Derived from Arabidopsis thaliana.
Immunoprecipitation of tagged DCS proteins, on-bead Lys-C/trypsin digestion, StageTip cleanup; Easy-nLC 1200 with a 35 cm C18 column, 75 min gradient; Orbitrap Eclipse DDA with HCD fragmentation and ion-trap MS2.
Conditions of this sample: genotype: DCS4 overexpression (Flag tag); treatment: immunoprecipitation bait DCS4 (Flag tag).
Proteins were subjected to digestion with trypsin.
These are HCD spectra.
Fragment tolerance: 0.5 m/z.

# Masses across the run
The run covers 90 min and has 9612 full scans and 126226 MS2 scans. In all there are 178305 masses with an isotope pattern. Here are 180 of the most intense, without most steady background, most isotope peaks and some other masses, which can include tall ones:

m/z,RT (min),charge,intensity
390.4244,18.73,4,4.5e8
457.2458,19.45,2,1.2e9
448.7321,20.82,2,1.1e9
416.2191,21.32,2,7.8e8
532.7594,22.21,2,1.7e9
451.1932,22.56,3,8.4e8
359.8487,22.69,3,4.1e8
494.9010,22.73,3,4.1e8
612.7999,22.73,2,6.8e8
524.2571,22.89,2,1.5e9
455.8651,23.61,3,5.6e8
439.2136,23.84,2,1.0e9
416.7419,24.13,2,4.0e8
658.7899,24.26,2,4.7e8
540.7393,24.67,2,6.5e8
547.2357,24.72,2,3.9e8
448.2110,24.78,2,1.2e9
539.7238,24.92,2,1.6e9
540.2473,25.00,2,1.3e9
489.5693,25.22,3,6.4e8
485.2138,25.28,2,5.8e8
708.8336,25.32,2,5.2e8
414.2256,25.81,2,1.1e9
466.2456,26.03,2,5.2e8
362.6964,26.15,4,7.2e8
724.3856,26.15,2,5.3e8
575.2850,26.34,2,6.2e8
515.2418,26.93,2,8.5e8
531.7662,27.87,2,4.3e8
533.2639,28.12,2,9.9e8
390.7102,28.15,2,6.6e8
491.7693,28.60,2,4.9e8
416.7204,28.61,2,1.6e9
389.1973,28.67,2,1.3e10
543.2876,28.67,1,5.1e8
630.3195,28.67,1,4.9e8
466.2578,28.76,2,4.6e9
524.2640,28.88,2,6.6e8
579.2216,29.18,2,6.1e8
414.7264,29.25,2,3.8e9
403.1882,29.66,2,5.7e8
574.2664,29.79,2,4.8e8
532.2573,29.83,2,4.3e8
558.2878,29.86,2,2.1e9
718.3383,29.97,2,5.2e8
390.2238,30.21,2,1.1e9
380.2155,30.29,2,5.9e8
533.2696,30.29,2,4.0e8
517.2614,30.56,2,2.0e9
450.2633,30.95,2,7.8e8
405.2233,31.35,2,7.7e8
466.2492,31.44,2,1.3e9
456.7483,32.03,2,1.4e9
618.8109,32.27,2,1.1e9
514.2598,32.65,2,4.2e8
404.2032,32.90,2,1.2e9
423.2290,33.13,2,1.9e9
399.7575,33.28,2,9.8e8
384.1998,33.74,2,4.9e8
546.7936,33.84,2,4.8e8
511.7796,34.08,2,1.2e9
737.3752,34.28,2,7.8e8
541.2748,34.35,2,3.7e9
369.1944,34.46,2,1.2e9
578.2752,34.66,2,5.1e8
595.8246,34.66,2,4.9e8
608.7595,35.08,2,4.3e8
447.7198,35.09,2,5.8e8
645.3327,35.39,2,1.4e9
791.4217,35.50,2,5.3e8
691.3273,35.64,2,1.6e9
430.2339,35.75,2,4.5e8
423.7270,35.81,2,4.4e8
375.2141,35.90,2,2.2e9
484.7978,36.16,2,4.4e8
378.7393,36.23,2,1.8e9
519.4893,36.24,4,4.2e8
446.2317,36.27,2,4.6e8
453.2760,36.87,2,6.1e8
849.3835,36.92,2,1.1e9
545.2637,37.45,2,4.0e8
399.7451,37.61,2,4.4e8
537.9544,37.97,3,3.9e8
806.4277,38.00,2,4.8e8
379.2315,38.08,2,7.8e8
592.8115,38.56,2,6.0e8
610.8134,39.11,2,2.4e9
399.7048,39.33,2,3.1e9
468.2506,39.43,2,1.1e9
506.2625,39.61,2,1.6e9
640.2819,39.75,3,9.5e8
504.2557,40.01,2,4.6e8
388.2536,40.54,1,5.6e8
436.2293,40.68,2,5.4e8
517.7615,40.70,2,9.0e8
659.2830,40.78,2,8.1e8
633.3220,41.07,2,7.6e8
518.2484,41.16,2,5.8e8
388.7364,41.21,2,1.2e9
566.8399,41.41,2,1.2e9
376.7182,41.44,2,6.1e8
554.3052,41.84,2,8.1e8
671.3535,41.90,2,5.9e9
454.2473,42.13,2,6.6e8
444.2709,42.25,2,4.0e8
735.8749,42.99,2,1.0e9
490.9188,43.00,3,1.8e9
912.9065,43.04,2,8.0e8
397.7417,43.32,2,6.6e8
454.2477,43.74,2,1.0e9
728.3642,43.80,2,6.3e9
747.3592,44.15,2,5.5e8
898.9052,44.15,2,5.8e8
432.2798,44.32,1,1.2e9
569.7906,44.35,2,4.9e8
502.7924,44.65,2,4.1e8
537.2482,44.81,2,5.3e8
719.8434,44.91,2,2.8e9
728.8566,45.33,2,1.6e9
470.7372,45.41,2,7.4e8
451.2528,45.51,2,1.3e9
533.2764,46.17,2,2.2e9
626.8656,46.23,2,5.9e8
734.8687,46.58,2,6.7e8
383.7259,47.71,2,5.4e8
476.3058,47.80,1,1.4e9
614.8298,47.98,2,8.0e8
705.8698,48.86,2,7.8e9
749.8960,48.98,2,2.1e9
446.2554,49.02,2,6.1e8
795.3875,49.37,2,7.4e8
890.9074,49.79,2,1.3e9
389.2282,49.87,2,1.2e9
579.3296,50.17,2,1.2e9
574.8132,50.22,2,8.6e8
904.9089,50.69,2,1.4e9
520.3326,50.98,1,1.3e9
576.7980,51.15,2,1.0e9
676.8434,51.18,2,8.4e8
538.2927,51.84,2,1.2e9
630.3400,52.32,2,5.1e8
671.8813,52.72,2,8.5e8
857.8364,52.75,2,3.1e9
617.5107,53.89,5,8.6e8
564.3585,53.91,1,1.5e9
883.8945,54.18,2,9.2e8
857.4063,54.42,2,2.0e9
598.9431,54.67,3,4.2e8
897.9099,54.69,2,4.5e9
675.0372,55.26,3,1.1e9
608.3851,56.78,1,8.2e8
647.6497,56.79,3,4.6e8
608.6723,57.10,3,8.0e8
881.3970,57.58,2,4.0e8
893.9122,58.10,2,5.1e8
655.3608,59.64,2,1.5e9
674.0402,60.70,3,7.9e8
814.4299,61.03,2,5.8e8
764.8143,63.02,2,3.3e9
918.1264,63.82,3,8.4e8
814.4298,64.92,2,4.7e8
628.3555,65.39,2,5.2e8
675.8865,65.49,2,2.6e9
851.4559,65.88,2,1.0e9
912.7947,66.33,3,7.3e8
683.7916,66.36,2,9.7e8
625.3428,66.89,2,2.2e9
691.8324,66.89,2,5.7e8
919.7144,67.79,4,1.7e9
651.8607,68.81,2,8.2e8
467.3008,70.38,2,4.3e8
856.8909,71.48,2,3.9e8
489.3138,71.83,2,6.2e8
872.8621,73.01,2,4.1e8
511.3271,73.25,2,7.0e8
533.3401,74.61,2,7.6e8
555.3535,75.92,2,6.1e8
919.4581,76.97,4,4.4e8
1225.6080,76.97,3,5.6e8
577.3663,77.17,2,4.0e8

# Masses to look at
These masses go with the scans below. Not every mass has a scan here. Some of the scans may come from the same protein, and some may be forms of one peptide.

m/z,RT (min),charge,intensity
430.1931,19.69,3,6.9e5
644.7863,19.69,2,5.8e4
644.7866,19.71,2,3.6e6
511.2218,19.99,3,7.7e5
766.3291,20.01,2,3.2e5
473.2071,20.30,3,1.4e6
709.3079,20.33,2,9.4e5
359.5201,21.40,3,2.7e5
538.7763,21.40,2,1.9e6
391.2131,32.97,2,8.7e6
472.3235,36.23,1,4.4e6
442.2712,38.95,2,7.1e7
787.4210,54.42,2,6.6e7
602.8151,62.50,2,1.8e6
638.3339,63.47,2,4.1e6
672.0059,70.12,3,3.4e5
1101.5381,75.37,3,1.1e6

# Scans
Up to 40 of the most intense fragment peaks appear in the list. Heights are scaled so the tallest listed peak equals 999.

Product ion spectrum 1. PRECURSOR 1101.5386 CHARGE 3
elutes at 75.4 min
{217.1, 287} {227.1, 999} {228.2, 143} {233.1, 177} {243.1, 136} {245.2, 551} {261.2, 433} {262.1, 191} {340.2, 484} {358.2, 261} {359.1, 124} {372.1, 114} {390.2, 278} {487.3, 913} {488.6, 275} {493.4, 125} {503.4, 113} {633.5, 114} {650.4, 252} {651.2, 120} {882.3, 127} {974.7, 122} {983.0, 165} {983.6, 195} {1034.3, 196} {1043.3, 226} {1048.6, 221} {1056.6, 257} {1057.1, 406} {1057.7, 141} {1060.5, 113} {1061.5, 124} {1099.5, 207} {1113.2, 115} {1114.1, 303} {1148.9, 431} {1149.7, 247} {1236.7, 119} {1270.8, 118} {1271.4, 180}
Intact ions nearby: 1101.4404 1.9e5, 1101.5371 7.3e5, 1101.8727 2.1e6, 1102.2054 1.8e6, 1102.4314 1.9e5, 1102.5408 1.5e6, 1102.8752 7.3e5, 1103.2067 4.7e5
Top candidate: KNEETGWNTPIHVDAASGGFIAPFIYPELE
Confidence: probable, 90%
Peak identities:
{217.1, 287}[none] {227.1, 999}[none] {228.2, 143}[none] {233.1, 177}[none] {243.1, 136}[b2] {245.2, 551}[none] {261.2, 433}[y2] {262.1, 191}[none] {340.2, 484}[none] {358.2, 261}[none] {359.1, 124}[none] {372.1, 114}[b3] {390.2, 278}[y3] {487.3, 913}[y4] {488.6, 275}[none] {493.4, 125}[none] {503.4, 113}[none] {633.5, 114}[none] {650.4, 252}[y5] {651.2, 120}[y5 isotope] {882.3, 127}[none] {974.7, 122}[none] {983.0, 165}[b19++] {983.6, 195}[none] {1034.3, 196}[none] {1043.3, 226}[none] {1048.6, 221}[none] {1056.6, 257}[b20++] {1057.1, 406}[none] {1057.7, 141}[none] {1060.5, 113}[b9] {1061.5, 124}[none] {1099.5, 207}[none] {1113.2, 115}[b21++ or y21-H2O++] {1114.1, 303}[none] {1148.9, 431}[b22++] {1149.7, 247}[none] {1236.7, 119}[none] {1270.8, 118}[b24++ or b11] {1271.4, 180}[none]

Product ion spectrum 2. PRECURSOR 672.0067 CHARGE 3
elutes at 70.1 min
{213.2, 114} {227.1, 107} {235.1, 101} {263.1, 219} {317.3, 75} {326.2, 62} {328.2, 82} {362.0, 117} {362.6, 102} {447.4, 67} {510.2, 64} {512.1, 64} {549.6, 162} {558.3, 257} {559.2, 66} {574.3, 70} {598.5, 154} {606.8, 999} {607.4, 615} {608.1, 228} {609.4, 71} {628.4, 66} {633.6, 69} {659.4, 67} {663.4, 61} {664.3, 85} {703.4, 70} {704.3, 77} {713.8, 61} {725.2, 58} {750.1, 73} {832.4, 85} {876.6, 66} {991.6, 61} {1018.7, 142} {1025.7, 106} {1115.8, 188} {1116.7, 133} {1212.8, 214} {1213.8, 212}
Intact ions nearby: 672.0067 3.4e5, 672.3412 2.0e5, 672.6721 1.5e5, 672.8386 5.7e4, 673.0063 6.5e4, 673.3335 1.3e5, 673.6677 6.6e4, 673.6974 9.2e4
Top candidate: FDVILVDPPWEEYVHR
Confidence: confident, 99%
Peak identities:
{213.2, 114}[none] {227.1, 107}[none] {235.1, 101}[a2] {263.1, 219}[b2] {317.3, 75}[none] {326.2, 62}[none] {328.2, 82}[none] {362.0, 117}[none] {362.6, 102}[none] {447.4, 67}[a4] {510.2, 64}[y7++] {512.1, 64}[none] {549.6, 162}[y8-H2O++] {558.3, 257}[y8++] {559.2, 66}[none] {574.3, 70}[none] {598.5, 154}[none] {606.8, 999}[y9++] {607.4, 615}[none] {608.1, 228}[none] {609.4, 71}[none] {628.4, 66}[none] {633.6, 69}[none] {659.4, 67}[none] {663.4, 61}[none] {664.3, 85}[y10++] {703.4, 70}[y5] {704.3, 77}[none] {713.8, 61}[y11++] {725.2, 58}[none] {750.1, 73}[none] {832.4, 85}[y6] {876.6, 66}[y14++] {991.6, 61}[none] {1018.7, 142}[y7] {1025.7, 106}[none] {1115.8, 188}[y8] {1116.7, 133}[y8 isotope] {1212.8, 214}[y9] {1213.8, 212}[none]

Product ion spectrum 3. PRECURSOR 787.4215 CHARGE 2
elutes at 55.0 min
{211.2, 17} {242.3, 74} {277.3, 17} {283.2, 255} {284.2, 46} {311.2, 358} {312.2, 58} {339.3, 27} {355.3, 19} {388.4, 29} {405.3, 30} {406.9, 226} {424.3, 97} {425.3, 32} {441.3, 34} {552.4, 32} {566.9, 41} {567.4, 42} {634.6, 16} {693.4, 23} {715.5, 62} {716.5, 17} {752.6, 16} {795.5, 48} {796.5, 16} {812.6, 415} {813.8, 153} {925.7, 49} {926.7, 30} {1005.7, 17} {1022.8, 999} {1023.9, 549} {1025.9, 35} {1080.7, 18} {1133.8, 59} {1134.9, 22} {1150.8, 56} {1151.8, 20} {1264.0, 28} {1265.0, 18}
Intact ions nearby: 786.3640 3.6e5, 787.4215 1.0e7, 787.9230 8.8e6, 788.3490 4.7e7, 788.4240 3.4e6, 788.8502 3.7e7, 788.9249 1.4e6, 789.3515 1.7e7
Top candidate: FYLQPLPPTEAAAR
Confidence: confident, 99%
Peak identities:
{211.2, 17}[none] {242.3, 74}[none] {277.3, 17}[none] {283.2, 255}[a2] {284.2, 46}[none] {311.2, 358}[b2] {312.2, 58}[none] {339.3, 27}[none] {355.3, 19}[none] {388.4, 29}[y4] {405.3, 30}[none] {406.9, 226}[y8++] {424.3, 97}[b3] {425.3, 32}[b3 isotope] {441.3, 34}[none] {552.4, 32}[b4] {566.9, 41}[none] {567.4, 42}[none] {634.6, 16}[none] {693.4, 23}[none] {715.5, 62}[y7] {716.5, 17}[y7 isotope] {752.6, 16}[none] {795.5, 48}[y8-NH3] {796.5, 16}[y8-NH3 isotope] {812.6, 415}[y8] {813.8, 153}[y8 isotope] {925.7, 49}[y9] {926.7, 30}[y9 isotope] {1005.7, 17}[y10-NH3] {1022.8, 999}[y10] {1023.9, 549}[y10 isotope] {1025.9, 35}[none] {1080.7, 18}[none] {1133.8, 59}[y11-NH3] {1134.9, 22}[y11-NH3 isotope] {1150.8, 56}[y11] {1151.8, 20}[y11 isotope] {1264.0, 28}[y12] {1265.0, 18}[y12 isotope]

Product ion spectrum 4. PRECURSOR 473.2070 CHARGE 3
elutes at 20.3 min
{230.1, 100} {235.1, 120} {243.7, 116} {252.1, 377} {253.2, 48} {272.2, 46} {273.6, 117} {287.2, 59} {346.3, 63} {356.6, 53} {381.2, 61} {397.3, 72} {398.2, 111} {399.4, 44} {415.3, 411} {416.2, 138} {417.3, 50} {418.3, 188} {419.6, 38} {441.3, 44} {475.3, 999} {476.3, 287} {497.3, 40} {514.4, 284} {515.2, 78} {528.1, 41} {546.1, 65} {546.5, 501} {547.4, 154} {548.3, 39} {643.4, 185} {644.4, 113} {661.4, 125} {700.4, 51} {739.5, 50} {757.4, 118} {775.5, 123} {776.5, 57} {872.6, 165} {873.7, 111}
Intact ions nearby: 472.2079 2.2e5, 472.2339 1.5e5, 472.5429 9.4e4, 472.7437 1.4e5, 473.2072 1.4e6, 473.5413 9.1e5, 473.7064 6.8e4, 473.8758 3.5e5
Top candidate: NHYVEGGDAGNRE
Confidence: confident, 99%
Peak identities:
{230.1, 100}[none] {235.1, 120}[b2-NH3] {243.7, 116}[none] {252.1, 377}[b2] {253.2, 48}[none] {272.2, 46}[none] {273.6, 117}[none] {287.2, 59}[y2-NH3] {346.3, 63}[none] {356.6, 53}[none] {381.2, 61}[none] {397.3, 72}[b3-H2O] {398.2, 111}[b3-NH3] {399.4, 44}[none] {415.3, 411}[b3] {416.2, 138}[b3 isotope] {417.3, 50}[none] {418.3, 188}[y3] {419.6, 38}[none] {441.3, 44}[none] {475.3, 999}[y4] {476.3, 287}[y4 isotope] {497.3, 40}[b4-NH3] {514.4, 284}[b4] {515.2, 78}[b4 isotope] {528.1, 41}[none] {546.1, 65}[none] {546.5, 501}[y5] {547.4, 154}[y5 isotope] {548.3, 39}[none] {643.4, 185}[b5] {644.4, 113}[none] {661.4, 125}[y6] {700.4, 51}[b6] {739.5, 50}[b7-H2O] {757.4, 118}[b7] {775.5, 123}[y8] {776.5, 57}[y8 isotope] {872.6, 165}[b8] {873.7, 111}[b8 isotope]

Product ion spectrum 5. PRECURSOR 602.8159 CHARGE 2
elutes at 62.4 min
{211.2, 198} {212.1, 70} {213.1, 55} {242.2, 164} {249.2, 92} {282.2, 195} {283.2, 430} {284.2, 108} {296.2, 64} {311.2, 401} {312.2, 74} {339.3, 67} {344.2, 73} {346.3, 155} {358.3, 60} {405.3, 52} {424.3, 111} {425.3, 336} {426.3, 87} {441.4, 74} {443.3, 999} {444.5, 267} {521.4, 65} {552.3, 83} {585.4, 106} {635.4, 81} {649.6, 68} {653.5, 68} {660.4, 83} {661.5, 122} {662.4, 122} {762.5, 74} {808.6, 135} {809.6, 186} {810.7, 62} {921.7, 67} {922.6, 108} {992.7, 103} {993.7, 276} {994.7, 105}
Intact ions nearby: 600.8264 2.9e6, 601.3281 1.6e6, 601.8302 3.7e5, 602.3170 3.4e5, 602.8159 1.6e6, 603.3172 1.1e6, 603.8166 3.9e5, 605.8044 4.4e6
Against scan 3, this peptide measures about 369.21 Da lighter. Recurring here: scan 3's b2, b3 and b4. Shifted by that mass: scan 3's y7 to 346.3 (y3 here), y8 to 443.3 (y4 here), y10 to 653.5 (y6 here).
Top candidate: FYLQPLPPTE
Confidence: confident, 99%
Peak identities:
{211.2, 198}[none] {212.1, 70}[none] {213.1, 55}[none] {242.2, 164}[none] {249.2, 92}[y2] {282.2, 195}[none] {283.2, 430}[a2] {284.2, 108}[none] {296.2, 64}[none] {311.2, 401}[b2] {312.2, 74}[none] {339.3, 67}[none] {344.2, 73}[none] {346.3, 155}[y3] {358.3, 60}[none] {405.3, 52}[none] {424.3, 111}[b3] {425.3, 336}[y4-H2O] {426.3, 87}[y4-H2O isotope] {441.4, 74}[none] {443.3, 999}[y4] {444.5, 267}[y4 isotope] {521.4, 65}[none] {552.3, 83}[b4] {585.4, 106}[none] {635.4, 81}[y6-H2O] {649.6, 68}[b5] {653.5, 68}[y6] {660.4, 83}[none] {661.5, 122}[none] {662.4, 122}[none] {762.5, 74}[b6] {808.6, 135}[none] {809.6, 186}[none] {810.7, 62}[none] {921.7, 67}[none] {922.6, 108}[none] {992.7, 103}[none] {993.7, 276}[none] {994.7, 105}[none]

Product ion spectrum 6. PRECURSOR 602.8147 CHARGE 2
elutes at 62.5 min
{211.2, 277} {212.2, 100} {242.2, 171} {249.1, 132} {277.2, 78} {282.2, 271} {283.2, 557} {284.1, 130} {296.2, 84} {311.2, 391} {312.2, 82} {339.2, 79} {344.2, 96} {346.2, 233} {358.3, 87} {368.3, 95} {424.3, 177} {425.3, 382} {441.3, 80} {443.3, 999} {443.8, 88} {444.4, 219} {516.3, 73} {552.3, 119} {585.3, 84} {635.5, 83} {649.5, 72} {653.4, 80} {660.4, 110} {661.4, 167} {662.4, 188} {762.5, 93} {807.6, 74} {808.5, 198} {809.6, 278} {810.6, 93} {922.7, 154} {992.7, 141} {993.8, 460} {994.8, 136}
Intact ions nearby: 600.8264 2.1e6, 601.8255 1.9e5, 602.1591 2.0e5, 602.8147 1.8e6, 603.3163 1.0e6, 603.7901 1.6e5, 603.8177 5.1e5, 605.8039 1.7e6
The same precursor as scan 5 and at about the same time. Shared peaks include scan 5's b3, b4, b5, b6, y2, y3, y4 and y6.
Top candidate: FYLQPLPPTE
Confidence: confident, 99%
Peak identities:
{211.2, 277}[none] {212.2, 100}[none] {242.2, 171}[none] {249.1, 132}[y2] {277.2, 78}[none] {282.2, 271}[none] {283.2, 557}[a2] {284.1, 130}[none] {296.2, 84}[none] {311.2, 391}[b2] {312.2, 82}[none] {339.2, 79}[none] {344.2, 96}[none] {346.2, 233}[y3] {358.3, 87}[none] {368.3, 95}[none] {424.3, 177}[b3] {425.3, 382}[y4-H2O] {441.3, 80}[none] {443.3, 999}[y4] {443.8, 88}[none] {444.4, 219}[none] {516.3, 73}[none] {552.3, 119}[b4] {585.3, 84}[none] {635.5, 83}[none] {649.5, 72}[b5] {653.4, 80}[y6] {660.4, 110}[none] {661.4, 167}[none] {662.4, 188}[none] {762.5, 93}[b6] {807.6, 74}[none] {808.5, 198}[none] {809.6, 278}[none] {810.6, 93}[none] {922.7, 154}[none] {992.7, 141}[none] {993.8, 460}[none] {994.8, 136}[none]

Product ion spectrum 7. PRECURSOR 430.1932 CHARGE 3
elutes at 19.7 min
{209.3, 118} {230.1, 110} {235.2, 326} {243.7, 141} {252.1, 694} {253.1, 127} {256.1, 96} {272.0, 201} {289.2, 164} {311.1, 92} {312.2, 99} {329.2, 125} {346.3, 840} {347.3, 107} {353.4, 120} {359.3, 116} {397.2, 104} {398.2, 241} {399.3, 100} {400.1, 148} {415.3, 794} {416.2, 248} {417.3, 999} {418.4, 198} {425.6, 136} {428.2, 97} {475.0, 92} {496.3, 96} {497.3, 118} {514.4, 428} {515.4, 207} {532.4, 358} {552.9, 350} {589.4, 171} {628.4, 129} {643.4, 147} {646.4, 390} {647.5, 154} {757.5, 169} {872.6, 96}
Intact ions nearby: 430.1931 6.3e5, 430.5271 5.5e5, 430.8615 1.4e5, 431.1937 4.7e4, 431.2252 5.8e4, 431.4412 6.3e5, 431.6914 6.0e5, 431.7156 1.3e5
Against scan 4, the neutral mass is about 129.04 Da lighter. The peaks in common include that scan's b2, b3, b4, b5 and b7. Moved by the same mass: that scan's y3 to 289.2 (y2 here), y4 to 346.3 (y3 here), y5 to 417.3 (y4 here), y6 to 532.4 (y5 here), y8 to 646.4 (y7 here).
Top candidate: NHYVEGGDAGNR
Confidence: confident, 99%
Peak identities:
{209.3, 118}[y4++] {230.1, 110}[none] {235.2, 326}[b2-NH3] {243.7, 141}[none] {252.1, 694}[b2] {253.1, 127}[none] {256.1, 96}[none] {272.0, 201}[none] {289.2, 164}[y2] {311.1, 92}[none] {312.2, 99}[none] {329.2, 125}[y3-NH3] {346.3, 840}[y3] {347.3, 107}[none] {353.4, 120}[none] {359.3, 116}[none] {397.2, 104}[b3-H2O] {398.2, 241}[b3-NH3] {399.3, 100}[none] {400.1, 148}[none] {415.3, 794}[b3] {416.2, 248}[b3 isotope] {417.3, 999}[y4] {418.4, 198}[y4 isotope] {425.6, 136}[none] {428.2, 97}[none] {475.0, 92}[none] {496.3, 96}[b4-H2O] {497.3, 118}[b4-NH3] {514.4, 428}[b4] {515.4, 207}[none] {532.4, 358}[y5] {552.9, 350}[none] {589.4, 171}[y6] {628.4, 129}[y7-H2O] {643.4, 147}[b5] {646.4, 390}[y7] {647.5, 154}[y7 isotope] {757.5, 169}[b7] {872.6, 96}[none]

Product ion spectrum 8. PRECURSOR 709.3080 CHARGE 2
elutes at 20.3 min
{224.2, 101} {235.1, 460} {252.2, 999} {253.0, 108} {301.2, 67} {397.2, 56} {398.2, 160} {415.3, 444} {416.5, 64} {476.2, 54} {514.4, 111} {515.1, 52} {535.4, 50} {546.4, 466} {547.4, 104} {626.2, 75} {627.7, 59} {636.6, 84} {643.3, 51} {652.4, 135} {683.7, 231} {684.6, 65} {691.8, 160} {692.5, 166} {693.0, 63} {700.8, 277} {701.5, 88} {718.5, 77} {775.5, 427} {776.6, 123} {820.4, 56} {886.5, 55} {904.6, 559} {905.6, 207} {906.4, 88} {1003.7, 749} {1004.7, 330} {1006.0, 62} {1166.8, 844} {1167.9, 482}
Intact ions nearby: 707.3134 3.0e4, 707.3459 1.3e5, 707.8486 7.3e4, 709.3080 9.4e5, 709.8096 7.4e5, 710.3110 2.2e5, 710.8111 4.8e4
Same neutral mass as scan 4, in a different charge state and at about the same time. Recurring here: scan 4's b2, b3, b4, y5 and y8.
Top candidate: NHYVEGGDAGNRE
Confidence: confident, 99%
Peak identities:
{224.2, 101}[a2] {235.1, 460}[none] {252.2, 999}[b2] {253.0, 108}[none] {301.2, 67}[none] {397.2, 56}[b3-H2O] {398.2, 160}[b3-NH3] {415.3, 444}[b3] {416.5, 64}[b3 isotope] {476.2, 54}[none] {514.4, 111}[b4] {515.1, 52}[none] {535.4, 50}[none] {546.4, 466}[y5] {547.4, 104}[y5 isotope] {626.2, 75}[none] {627.7, 59}[none] {636.6, 84}[none] {643.3, 51}[none] {652.4, 135}[y12++] {683.7, 231}[none] {684.6, 65}[none] {691.8, 160}[none] {692.5, 166}[none] {693.0, 63}[none] {700.8, 277}[p-H2O++] {701.5, 88}[none] {718.5, 77}[y7] {775.5, 427}[y8] {776.6, 123}[y8 isotope] {820.4, 56}[none] {886.5, 55}[y9-H2O] {904.6, 559}[y9] {905.6, 207}[y9 isotope] {906.4, 88}[none] {1003.7, 749}[y10] {1004.7, 330}[y10 isotope] {1006.0, 62}[none] {1166.8, 844}[y11] {1167.9, 482}[y11 isotope]

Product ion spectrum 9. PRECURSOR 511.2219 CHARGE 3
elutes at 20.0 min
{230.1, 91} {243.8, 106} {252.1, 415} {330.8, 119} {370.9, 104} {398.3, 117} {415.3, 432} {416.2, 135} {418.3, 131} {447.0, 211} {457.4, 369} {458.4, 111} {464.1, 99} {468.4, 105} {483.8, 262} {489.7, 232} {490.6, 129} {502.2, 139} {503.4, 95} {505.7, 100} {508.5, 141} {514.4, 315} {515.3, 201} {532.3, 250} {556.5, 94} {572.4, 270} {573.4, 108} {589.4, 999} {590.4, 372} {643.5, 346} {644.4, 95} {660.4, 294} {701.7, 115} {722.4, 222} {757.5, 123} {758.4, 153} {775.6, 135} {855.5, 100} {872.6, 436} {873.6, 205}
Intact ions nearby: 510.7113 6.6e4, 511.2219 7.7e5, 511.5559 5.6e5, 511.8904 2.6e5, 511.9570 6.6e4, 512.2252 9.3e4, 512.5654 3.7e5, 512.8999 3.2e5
Compared with scan 8, this peptide measures about 114.04 Da heavier. Shared peaks include scan 8's b2, b3 and b4. Moved by the same mass: scan 8's y5 to 660.4 (y6 here).
Top candidate: NHYVEGGDAGNREN
Confidence: confident, 99%
Peak identities:
{230.1, 91}[none] {243.8, 106}[none] {252.1, 415}[b2] {330.8, 119}[y6++] {370.9, 104}[none] {398.3, 117}[b3-NH3] {415.3, 432}[b3] {416.2, 135}[b3 isotope] {418.3, 131}[y3] {447.0, 211}[none] {457.4, 369}[none] {458.4, 111}[none] {464.1, 99}[none] {468.4, 105}[none] {483.8, 262}[none] {489.7, 232}[none] {490.6, 129}[none] {502.2, 139}[none] {503.4, 95}[none] {505.7, 100}[none] {508.5, 141}[none] {514.4, 315}[b4] {515.3, 201}[none] {532.3, 250}[y4] {556.5, 94}[none] {572.4, 270}[none] {573.4, 108}[none] {589.4, 999}[y5] {590.4, 372}[y5 isotope] {643.5, 346}[b5] {644.4, 95}[b5 isotope] {660.4, 294}[y6] {701.7, 115}[none] {722.4, 222}[none] {757.5, 123}[b7] {758.4, 153}[y7-NH3] {775.6, 135}[y7] {855.5, 100}[none] {872.6, 436}[none] {873.6, 205}[none]

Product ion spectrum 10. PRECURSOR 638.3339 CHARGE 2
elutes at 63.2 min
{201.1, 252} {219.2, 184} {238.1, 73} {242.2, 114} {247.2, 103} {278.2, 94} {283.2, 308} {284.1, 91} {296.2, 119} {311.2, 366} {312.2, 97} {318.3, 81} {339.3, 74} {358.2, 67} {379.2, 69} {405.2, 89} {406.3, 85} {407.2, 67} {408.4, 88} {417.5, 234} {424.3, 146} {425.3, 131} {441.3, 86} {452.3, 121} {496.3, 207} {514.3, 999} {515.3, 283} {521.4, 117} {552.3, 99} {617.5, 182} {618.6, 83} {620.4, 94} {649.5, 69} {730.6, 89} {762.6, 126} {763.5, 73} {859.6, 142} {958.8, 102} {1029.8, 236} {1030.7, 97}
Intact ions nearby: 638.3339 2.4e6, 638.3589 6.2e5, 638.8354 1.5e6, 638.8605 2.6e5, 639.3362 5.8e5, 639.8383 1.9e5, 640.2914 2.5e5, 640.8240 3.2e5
Relative to scan 5, the neutral mass is about 71.04 Da heavier. Recurring here: that scan's b2, b3, b4, b5 and b6. Shifted by that mass: scan 5's y4 to 514.3 (y5 here).
Top candidate: FYLQPLPPTEA
Confidence: confident, 99%
Peak identities:
{201.1, 252}[y2-H2O] {219.2, 184}[y2] {238.1, 73}[none] {242.2, 114}[none] {247.2, 103}[none] {278.2, 94}[none] {283.2, 308}[a2] {284.1, 91}[none] {296.2, 119}[none] {311.2, 366}[b2] {312.2, 97}[none] {318.3, 81}[none] {339.3, 74}[none] {358.2, 67}[none] {379.2, 69}[none] {405.2, 89}[none] {406.3, 85}[none] {407.2, 67}[none] {408.4, 88}[none] {417.5, 234}[none] {424.3, 146}[b3] {425.3, 131}[none] {441.3, 86}[none] {452.3, 121}[none] {496.3, 207}[y5-H2O] {514.3, 999}[y5] {515.3, 283}[y5 isotope] {521.4, 117}[none] {552.3, 99}[b4] {617.5, 182}[none] {618.6, 83}[none] {620.4, 94}[none] {649.5, 69}[b5] {730.6, 89}[none] {762.6, 126}[b6] {763.5, 73}[b6 isotope] {859.6, 142}[b7] {958.8, 102}[none] {1029.8, 236}[none] {1030.7, 97}[none]

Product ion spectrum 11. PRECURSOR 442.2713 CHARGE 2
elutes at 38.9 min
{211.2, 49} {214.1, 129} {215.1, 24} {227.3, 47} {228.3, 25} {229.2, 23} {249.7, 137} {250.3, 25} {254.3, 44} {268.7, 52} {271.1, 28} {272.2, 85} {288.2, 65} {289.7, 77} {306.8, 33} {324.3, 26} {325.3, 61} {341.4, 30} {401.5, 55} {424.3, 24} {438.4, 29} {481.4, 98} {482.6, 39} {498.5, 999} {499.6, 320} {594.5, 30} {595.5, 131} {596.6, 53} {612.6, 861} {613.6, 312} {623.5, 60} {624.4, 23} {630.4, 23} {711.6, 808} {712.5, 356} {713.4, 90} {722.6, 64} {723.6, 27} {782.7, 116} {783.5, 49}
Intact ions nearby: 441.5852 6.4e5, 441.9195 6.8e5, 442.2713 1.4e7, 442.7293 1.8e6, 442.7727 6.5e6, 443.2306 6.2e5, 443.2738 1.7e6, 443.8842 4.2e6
Top candidate: TAVNPLLR
Confidence: confident, 99%
Peak identities:
{211.2, 49}[none] {214.1, 129}[none] {215.1, 24}[none] {227.3, 47}[none] {228.3, 25}[none] {229.2, 23}[none] {249.7, 137}[y4++] {250.3, 25}[none] {254.3, 44}[b3-H2O] {268.7, 52}[none] {271.1, 28}[none] {272.2, 85}[b3] {288.2, 65}[none] {289.7, 77}[none] {306.8, 33}[y5++] {324.3, 26}[none] {325.3, 61}[none] {341.4, 30}[none] {401.5, 55}[y3] {424.3, 24}[none] {438.4, 29}[none] {481.4, 98}[y4-NH3] {482.6, 39}[none] {498.5, 999}[y4] {499.6, 320}[y4 isotope] {594.5, 30}[y5-H2O] {595.5, 131}[y5-NH3] {596.6, 53}[none] {612.6, 861}[y5] {613.6, 312}[y5 isotope] {623.5, 60}[none] {624.4, 23}[none] {630.4, 23}[none] {711.6, 808}[y6] {712.5, 356}[y6 isotope] {713.4, 90}[none] {722.6, 64}[none] {723.6, 27}[none] {782.7, 116}[y7] {783.5, 49}[y7 isotope]

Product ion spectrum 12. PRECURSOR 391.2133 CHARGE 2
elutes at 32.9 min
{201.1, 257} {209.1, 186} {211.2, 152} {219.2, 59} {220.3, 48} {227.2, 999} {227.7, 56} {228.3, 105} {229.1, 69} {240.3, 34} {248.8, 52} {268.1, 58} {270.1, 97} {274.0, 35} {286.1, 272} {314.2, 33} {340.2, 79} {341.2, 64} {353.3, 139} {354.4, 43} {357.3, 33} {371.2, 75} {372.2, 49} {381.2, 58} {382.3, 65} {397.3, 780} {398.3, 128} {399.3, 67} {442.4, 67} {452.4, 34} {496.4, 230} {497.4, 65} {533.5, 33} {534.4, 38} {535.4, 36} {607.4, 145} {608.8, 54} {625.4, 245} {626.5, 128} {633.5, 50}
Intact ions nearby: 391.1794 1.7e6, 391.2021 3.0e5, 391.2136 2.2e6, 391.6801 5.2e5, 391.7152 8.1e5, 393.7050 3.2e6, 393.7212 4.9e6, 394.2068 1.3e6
Top candidate: GVEVGLAH
Confidence: confident, 99%
Peak identities:
{201.1, 257}[none] {209.1, 186}[y2-H2O] {211.2, 152}[none] {219.2, 59}[none] {220.3, 48}[none] {227.2, 999}[y2] {227.7, 56}[none] {228.3, 105}[none] {229.1, 69}[none] {240.3, 34}[none] {248.8, 52}[none] {268.1, 58}[b3-H2O] {270.1, 97}[none] {274.0, 35}[none] {286.1, 272}[b3] {314.2, 33}[none] {340.2, 79}[y3] {341.2, 64}[none] {353.3, 139}[none] {354.4, 43}[none] {357.3, 33}[none] {371.2, 75}[none] {372.2, 49}[none] {381.2, 58}[none] {382.3, 65}[none] {397.3, 780}[y4] {398.3, 128}[y4 isotope] {399.3, 67}[none] {442.4, 67}[b5] {452.4, 34}[none] {496.4, 230}[y5] {497.4, 65}[y5 isotope] {533.5, 33}[none] {534.4, 38}[none] {535.4, 36}[none] {607.4, 145}[y6-H2O] {608.8, 54}[none] {625.4, 245}[y6] {626.5, 128}[none] {633.5, 50}[none]

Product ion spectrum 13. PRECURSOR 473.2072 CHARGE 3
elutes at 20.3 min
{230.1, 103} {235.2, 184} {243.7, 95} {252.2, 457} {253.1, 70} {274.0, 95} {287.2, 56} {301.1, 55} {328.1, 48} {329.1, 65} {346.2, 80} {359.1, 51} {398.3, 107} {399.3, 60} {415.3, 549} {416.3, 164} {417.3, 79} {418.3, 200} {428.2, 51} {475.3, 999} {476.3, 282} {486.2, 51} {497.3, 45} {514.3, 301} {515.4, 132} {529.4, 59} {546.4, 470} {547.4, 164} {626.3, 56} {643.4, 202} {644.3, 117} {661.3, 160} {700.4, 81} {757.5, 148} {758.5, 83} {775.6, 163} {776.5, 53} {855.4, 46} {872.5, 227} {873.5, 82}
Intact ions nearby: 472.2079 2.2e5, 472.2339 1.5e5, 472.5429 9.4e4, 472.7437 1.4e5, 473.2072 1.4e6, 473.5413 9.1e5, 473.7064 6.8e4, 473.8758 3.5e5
Same precursor as scan 4 and at about the same time. The peaks in common include that scan's b6, b7, b8, y3, y4, y5, y6 and y8.
Top candidate: NHYVEGGDAGNRE
Confidence: confident, 99%
Peak identities:
{230.1, 103}[none] {235.2, 184}[b2-NH3] {243.7, 95}[none] {252.2, 457}[b2] {253.1, 70}[none] {274.0, 95}[y5++] {287.2, 56}[y2-NH3] {301.1, 55}[none] {328.1, 48}[none] {329.1, 65}[none] {346.2, 80}[none] {359.1, 51}[none] {398.3, 107}[b3-NH3] {399.3, 60}[none] {415.3, 549}[b3] {416.3, 164}[b3 isotope] {417.3, 79}[none] {418.3, 200}[y3] {428.2, 51}[none] {475.3, 999}[y4] {476.3, 282}[y4 isotope] {486.2, 51}[none] {497.3, 45}[b4-NH3] {514.3, 301}[b4] {515.4, 132}[b4 isotope] {529.4, 59}[y5-NH3] {546.4, 470}[y5] {547.4, 164}[y5 isotope] {626.3, 56}[b5-NH3] {643.4, 202}[b5] {644.3, 117}[none] {661.3, 160}[y6] {700.4, 81}[b6] {757.5, 148}[b7] {758.5, 83}[b7 isotope] {775.6, 163}[y8] {776.5, 53}[y8 isotope] {855.4, 46}[b8-NH3] {872.5, 227}[b8] {873.5, 82}[b8 isotope]

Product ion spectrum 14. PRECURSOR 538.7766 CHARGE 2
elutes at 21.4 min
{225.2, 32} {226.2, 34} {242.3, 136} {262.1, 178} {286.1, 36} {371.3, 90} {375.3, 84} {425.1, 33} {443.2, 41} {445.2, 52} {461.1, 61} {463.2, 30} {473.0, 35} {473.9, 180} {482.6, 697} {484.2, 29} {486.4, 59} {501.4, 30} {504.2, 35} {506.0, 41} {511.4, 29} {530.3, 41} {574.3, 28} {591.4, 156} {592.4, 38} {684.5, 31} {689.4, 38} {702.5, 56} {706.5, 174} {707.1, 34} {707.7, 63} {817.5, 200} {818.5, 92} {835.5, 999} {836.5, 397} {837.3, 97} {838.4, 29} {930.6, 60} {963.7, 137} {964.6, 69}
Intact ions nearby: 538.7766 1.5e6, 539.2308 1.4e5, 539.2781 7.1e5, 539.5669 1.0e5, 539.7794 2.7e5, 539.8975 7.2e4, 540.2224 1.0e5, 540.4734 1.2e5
Top candidate: LKEDSEIDK
Confidence: confident, 99%
Peak identities:
{225.2, 32}[b2-NH3] {226.2, 34}[none] {242.3, 136}[b2] {262.1, 178}[y2] {286.1, 36}[none] {371.3, 90}[b3] {375.3, 84}[y3] {425.1, 33}[none] {443.2, 41}[none] {445.2, 52}[none] {461.1, 61}[none] {463.2, 30}[none] {473.0, 35}[none] {473.9, 180}[none] {482.6, 697}[y8++] {484.2, 29}[none] {486.4, 59}[none] {501.4, 30}[none] {504.2, 35}[none] {506.0, 41}[none] {511.4, 29}[none] {530.3, 41}[none] {574.3, 28}[y5-NH3] {591.4, 156}[y5] {592.4, 38}[y5 isotope] {684.5, 31}[b6-H2O] {689.4, 38}[y6-NH3] {702.5, 56}[b6] {706.5, 174}[y6] {707.1, 34}[none] {707.7, 63}[none] {817.5, 200}[y7-H2O] {818.5, 92}[none] {835.5, 999}[y7] {836.5, 397}[y7 isotope] {837.3, 97}[none] {838.4, 29}[none] {930.6, 60}[b8] {963.7, 137}[y8] {964.6, 69}[y8 isotope]

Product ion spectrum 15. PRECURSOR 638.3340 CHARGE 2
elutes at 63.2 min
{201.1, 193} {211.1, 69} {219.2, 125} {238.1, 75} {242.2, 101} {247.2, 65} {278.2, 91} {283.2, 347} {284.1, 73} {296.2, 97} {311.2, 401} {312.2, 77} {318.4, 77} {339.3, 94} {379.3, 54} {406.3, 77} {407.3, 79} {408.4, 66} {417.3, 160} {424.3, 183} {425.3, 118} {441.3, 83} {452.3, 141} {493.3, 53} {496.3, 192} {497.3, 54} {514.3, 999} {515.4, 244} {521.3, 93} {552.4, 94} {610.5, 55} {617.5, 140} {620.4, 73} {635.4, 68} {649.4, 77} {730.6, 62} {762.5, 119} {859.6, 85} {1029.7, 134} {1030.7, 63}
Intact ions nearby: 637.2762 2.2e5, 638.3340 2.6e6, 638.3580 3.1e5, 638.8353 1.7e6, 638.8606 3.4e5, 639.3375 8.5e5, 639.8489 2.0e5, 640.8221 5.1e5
Same precursor as scan 10 and at about the same time. Recurring here: that scan's b2, b3, b4, b5, b6, b7, y2 and y5.
Top candidate: FYLQPLPPTEA
Confidence: confident, 99%
Peak identities:
{201.1, 193}[y2-H2O] {211.1, 69}[none] {219.2, 125}[y2] {238.1, 75}[none] {242.2, 101}[none] {247.2, 65}[none] {278.2, 91}[none] {283.2, 347}[a2] {284.1, 73}[none] {296.2, 97}[none] {311.2, 401}[b2] {312.2, 77}[none] {318.4, 77}[none] {339.3, 94}[none] {379.3, 54}[none] {406.3, 77}[b3-H2O] {407.3, 79}[b3-NH3] {408.4, 66}[none] {417.3, 160}[y4] {424.3, 183}[b3] {425.3, 118}[none] {441.3, 83}[none] {452.3, 141}[none] {493.3, 53}[none] {496.3, 192}[y5-H2O] {497.3, 54}[y5-H2O isotope] {514.3, 999}[y5] {515.4, 244}[y5 isotope] {521.3, 93}[none] {552.4, 94}[b4] {610.5, 55}[none] {617.5, 140}[none] {620.4, 73}[none] {635.4, 68}[none] {649.4, 77}[b5] {730.6, 62}[none] {762.5, 119}[b6] {859.6, 85}[b7] {1029.7, 134}[none] {1030.7, 63}[none]

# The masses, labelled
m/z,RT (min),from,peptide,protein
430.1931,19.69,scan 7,NHYVEGGDAGNR,RPL7B (or a close relative)
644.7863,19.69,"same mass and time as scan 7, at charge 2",NHYVEGGDAGNR,RPL7B (or a close relative)
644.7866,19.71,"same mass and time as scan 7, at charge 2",NHYVEGGDAGNR,RPL7B (or a close relative)
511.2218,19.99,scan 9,NHYVEGGDAGNREN,RPL7B (or a close relative)
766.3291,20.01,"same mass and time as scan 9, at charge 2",NHYVEGGDAGNREN,RPL7B (or a close relative)
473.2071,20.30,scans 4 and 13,NHYVEGGDAGNRE,RPL7B (or a close relative)
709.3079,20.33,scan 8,NHYVEGGDAGNRE,RPL7B (or a close relative)
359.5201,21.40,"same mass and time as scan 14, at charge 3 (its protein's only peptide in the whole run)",LKEDSEIDK,At2g17695 (rests on one peptide)
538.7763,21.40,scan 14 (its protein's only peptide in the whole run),LKEDSEIDK,At2g17695 (rests on one peptide)
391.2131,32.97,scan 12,GVEVGLAH,PSAL
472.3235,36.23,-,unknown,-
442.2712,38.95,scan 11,TAVNPLLR,PSAL
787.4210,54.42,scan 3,FYLQPLPPTEAAAR,PSBQ1
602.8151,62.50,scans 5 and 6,FYLQPLPPTE,PSBQ1
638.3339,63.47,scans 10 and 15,FYLQPLPPTEA,PSBQ1
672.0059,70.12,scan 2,FDVILVDPPWEEYVHR,Methyltransferase-like protein 1 (A0A5S9XQV3)
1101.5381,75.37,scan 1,KNEETGWNTPIHVDAASGGFIAPFIYPELE,GAD2

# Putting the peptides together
- Scans 3, 5, 6, 10 and 15: 3 peptides of Oxygen-evolving enhancer protein 3-1, chloroplastic (PSBQ1, Q9XFT3). These scans cover residues 113-126 of its 224 residues.
- Scans 4, 7, 8, 9 and 13: 3 peptides of Large ribosomal subunit protein uL30y (RPL7B, P60040). These scans cover residues 219-232 of its 242 residues. Each could also come from a close relative.
- Scans 11 and 12: 2 peptides of Photosystem I reaction center subunit XI, chloroplastic (PSAL, Q9SUI4). These scans cover residues 96-111 of its 219 residues.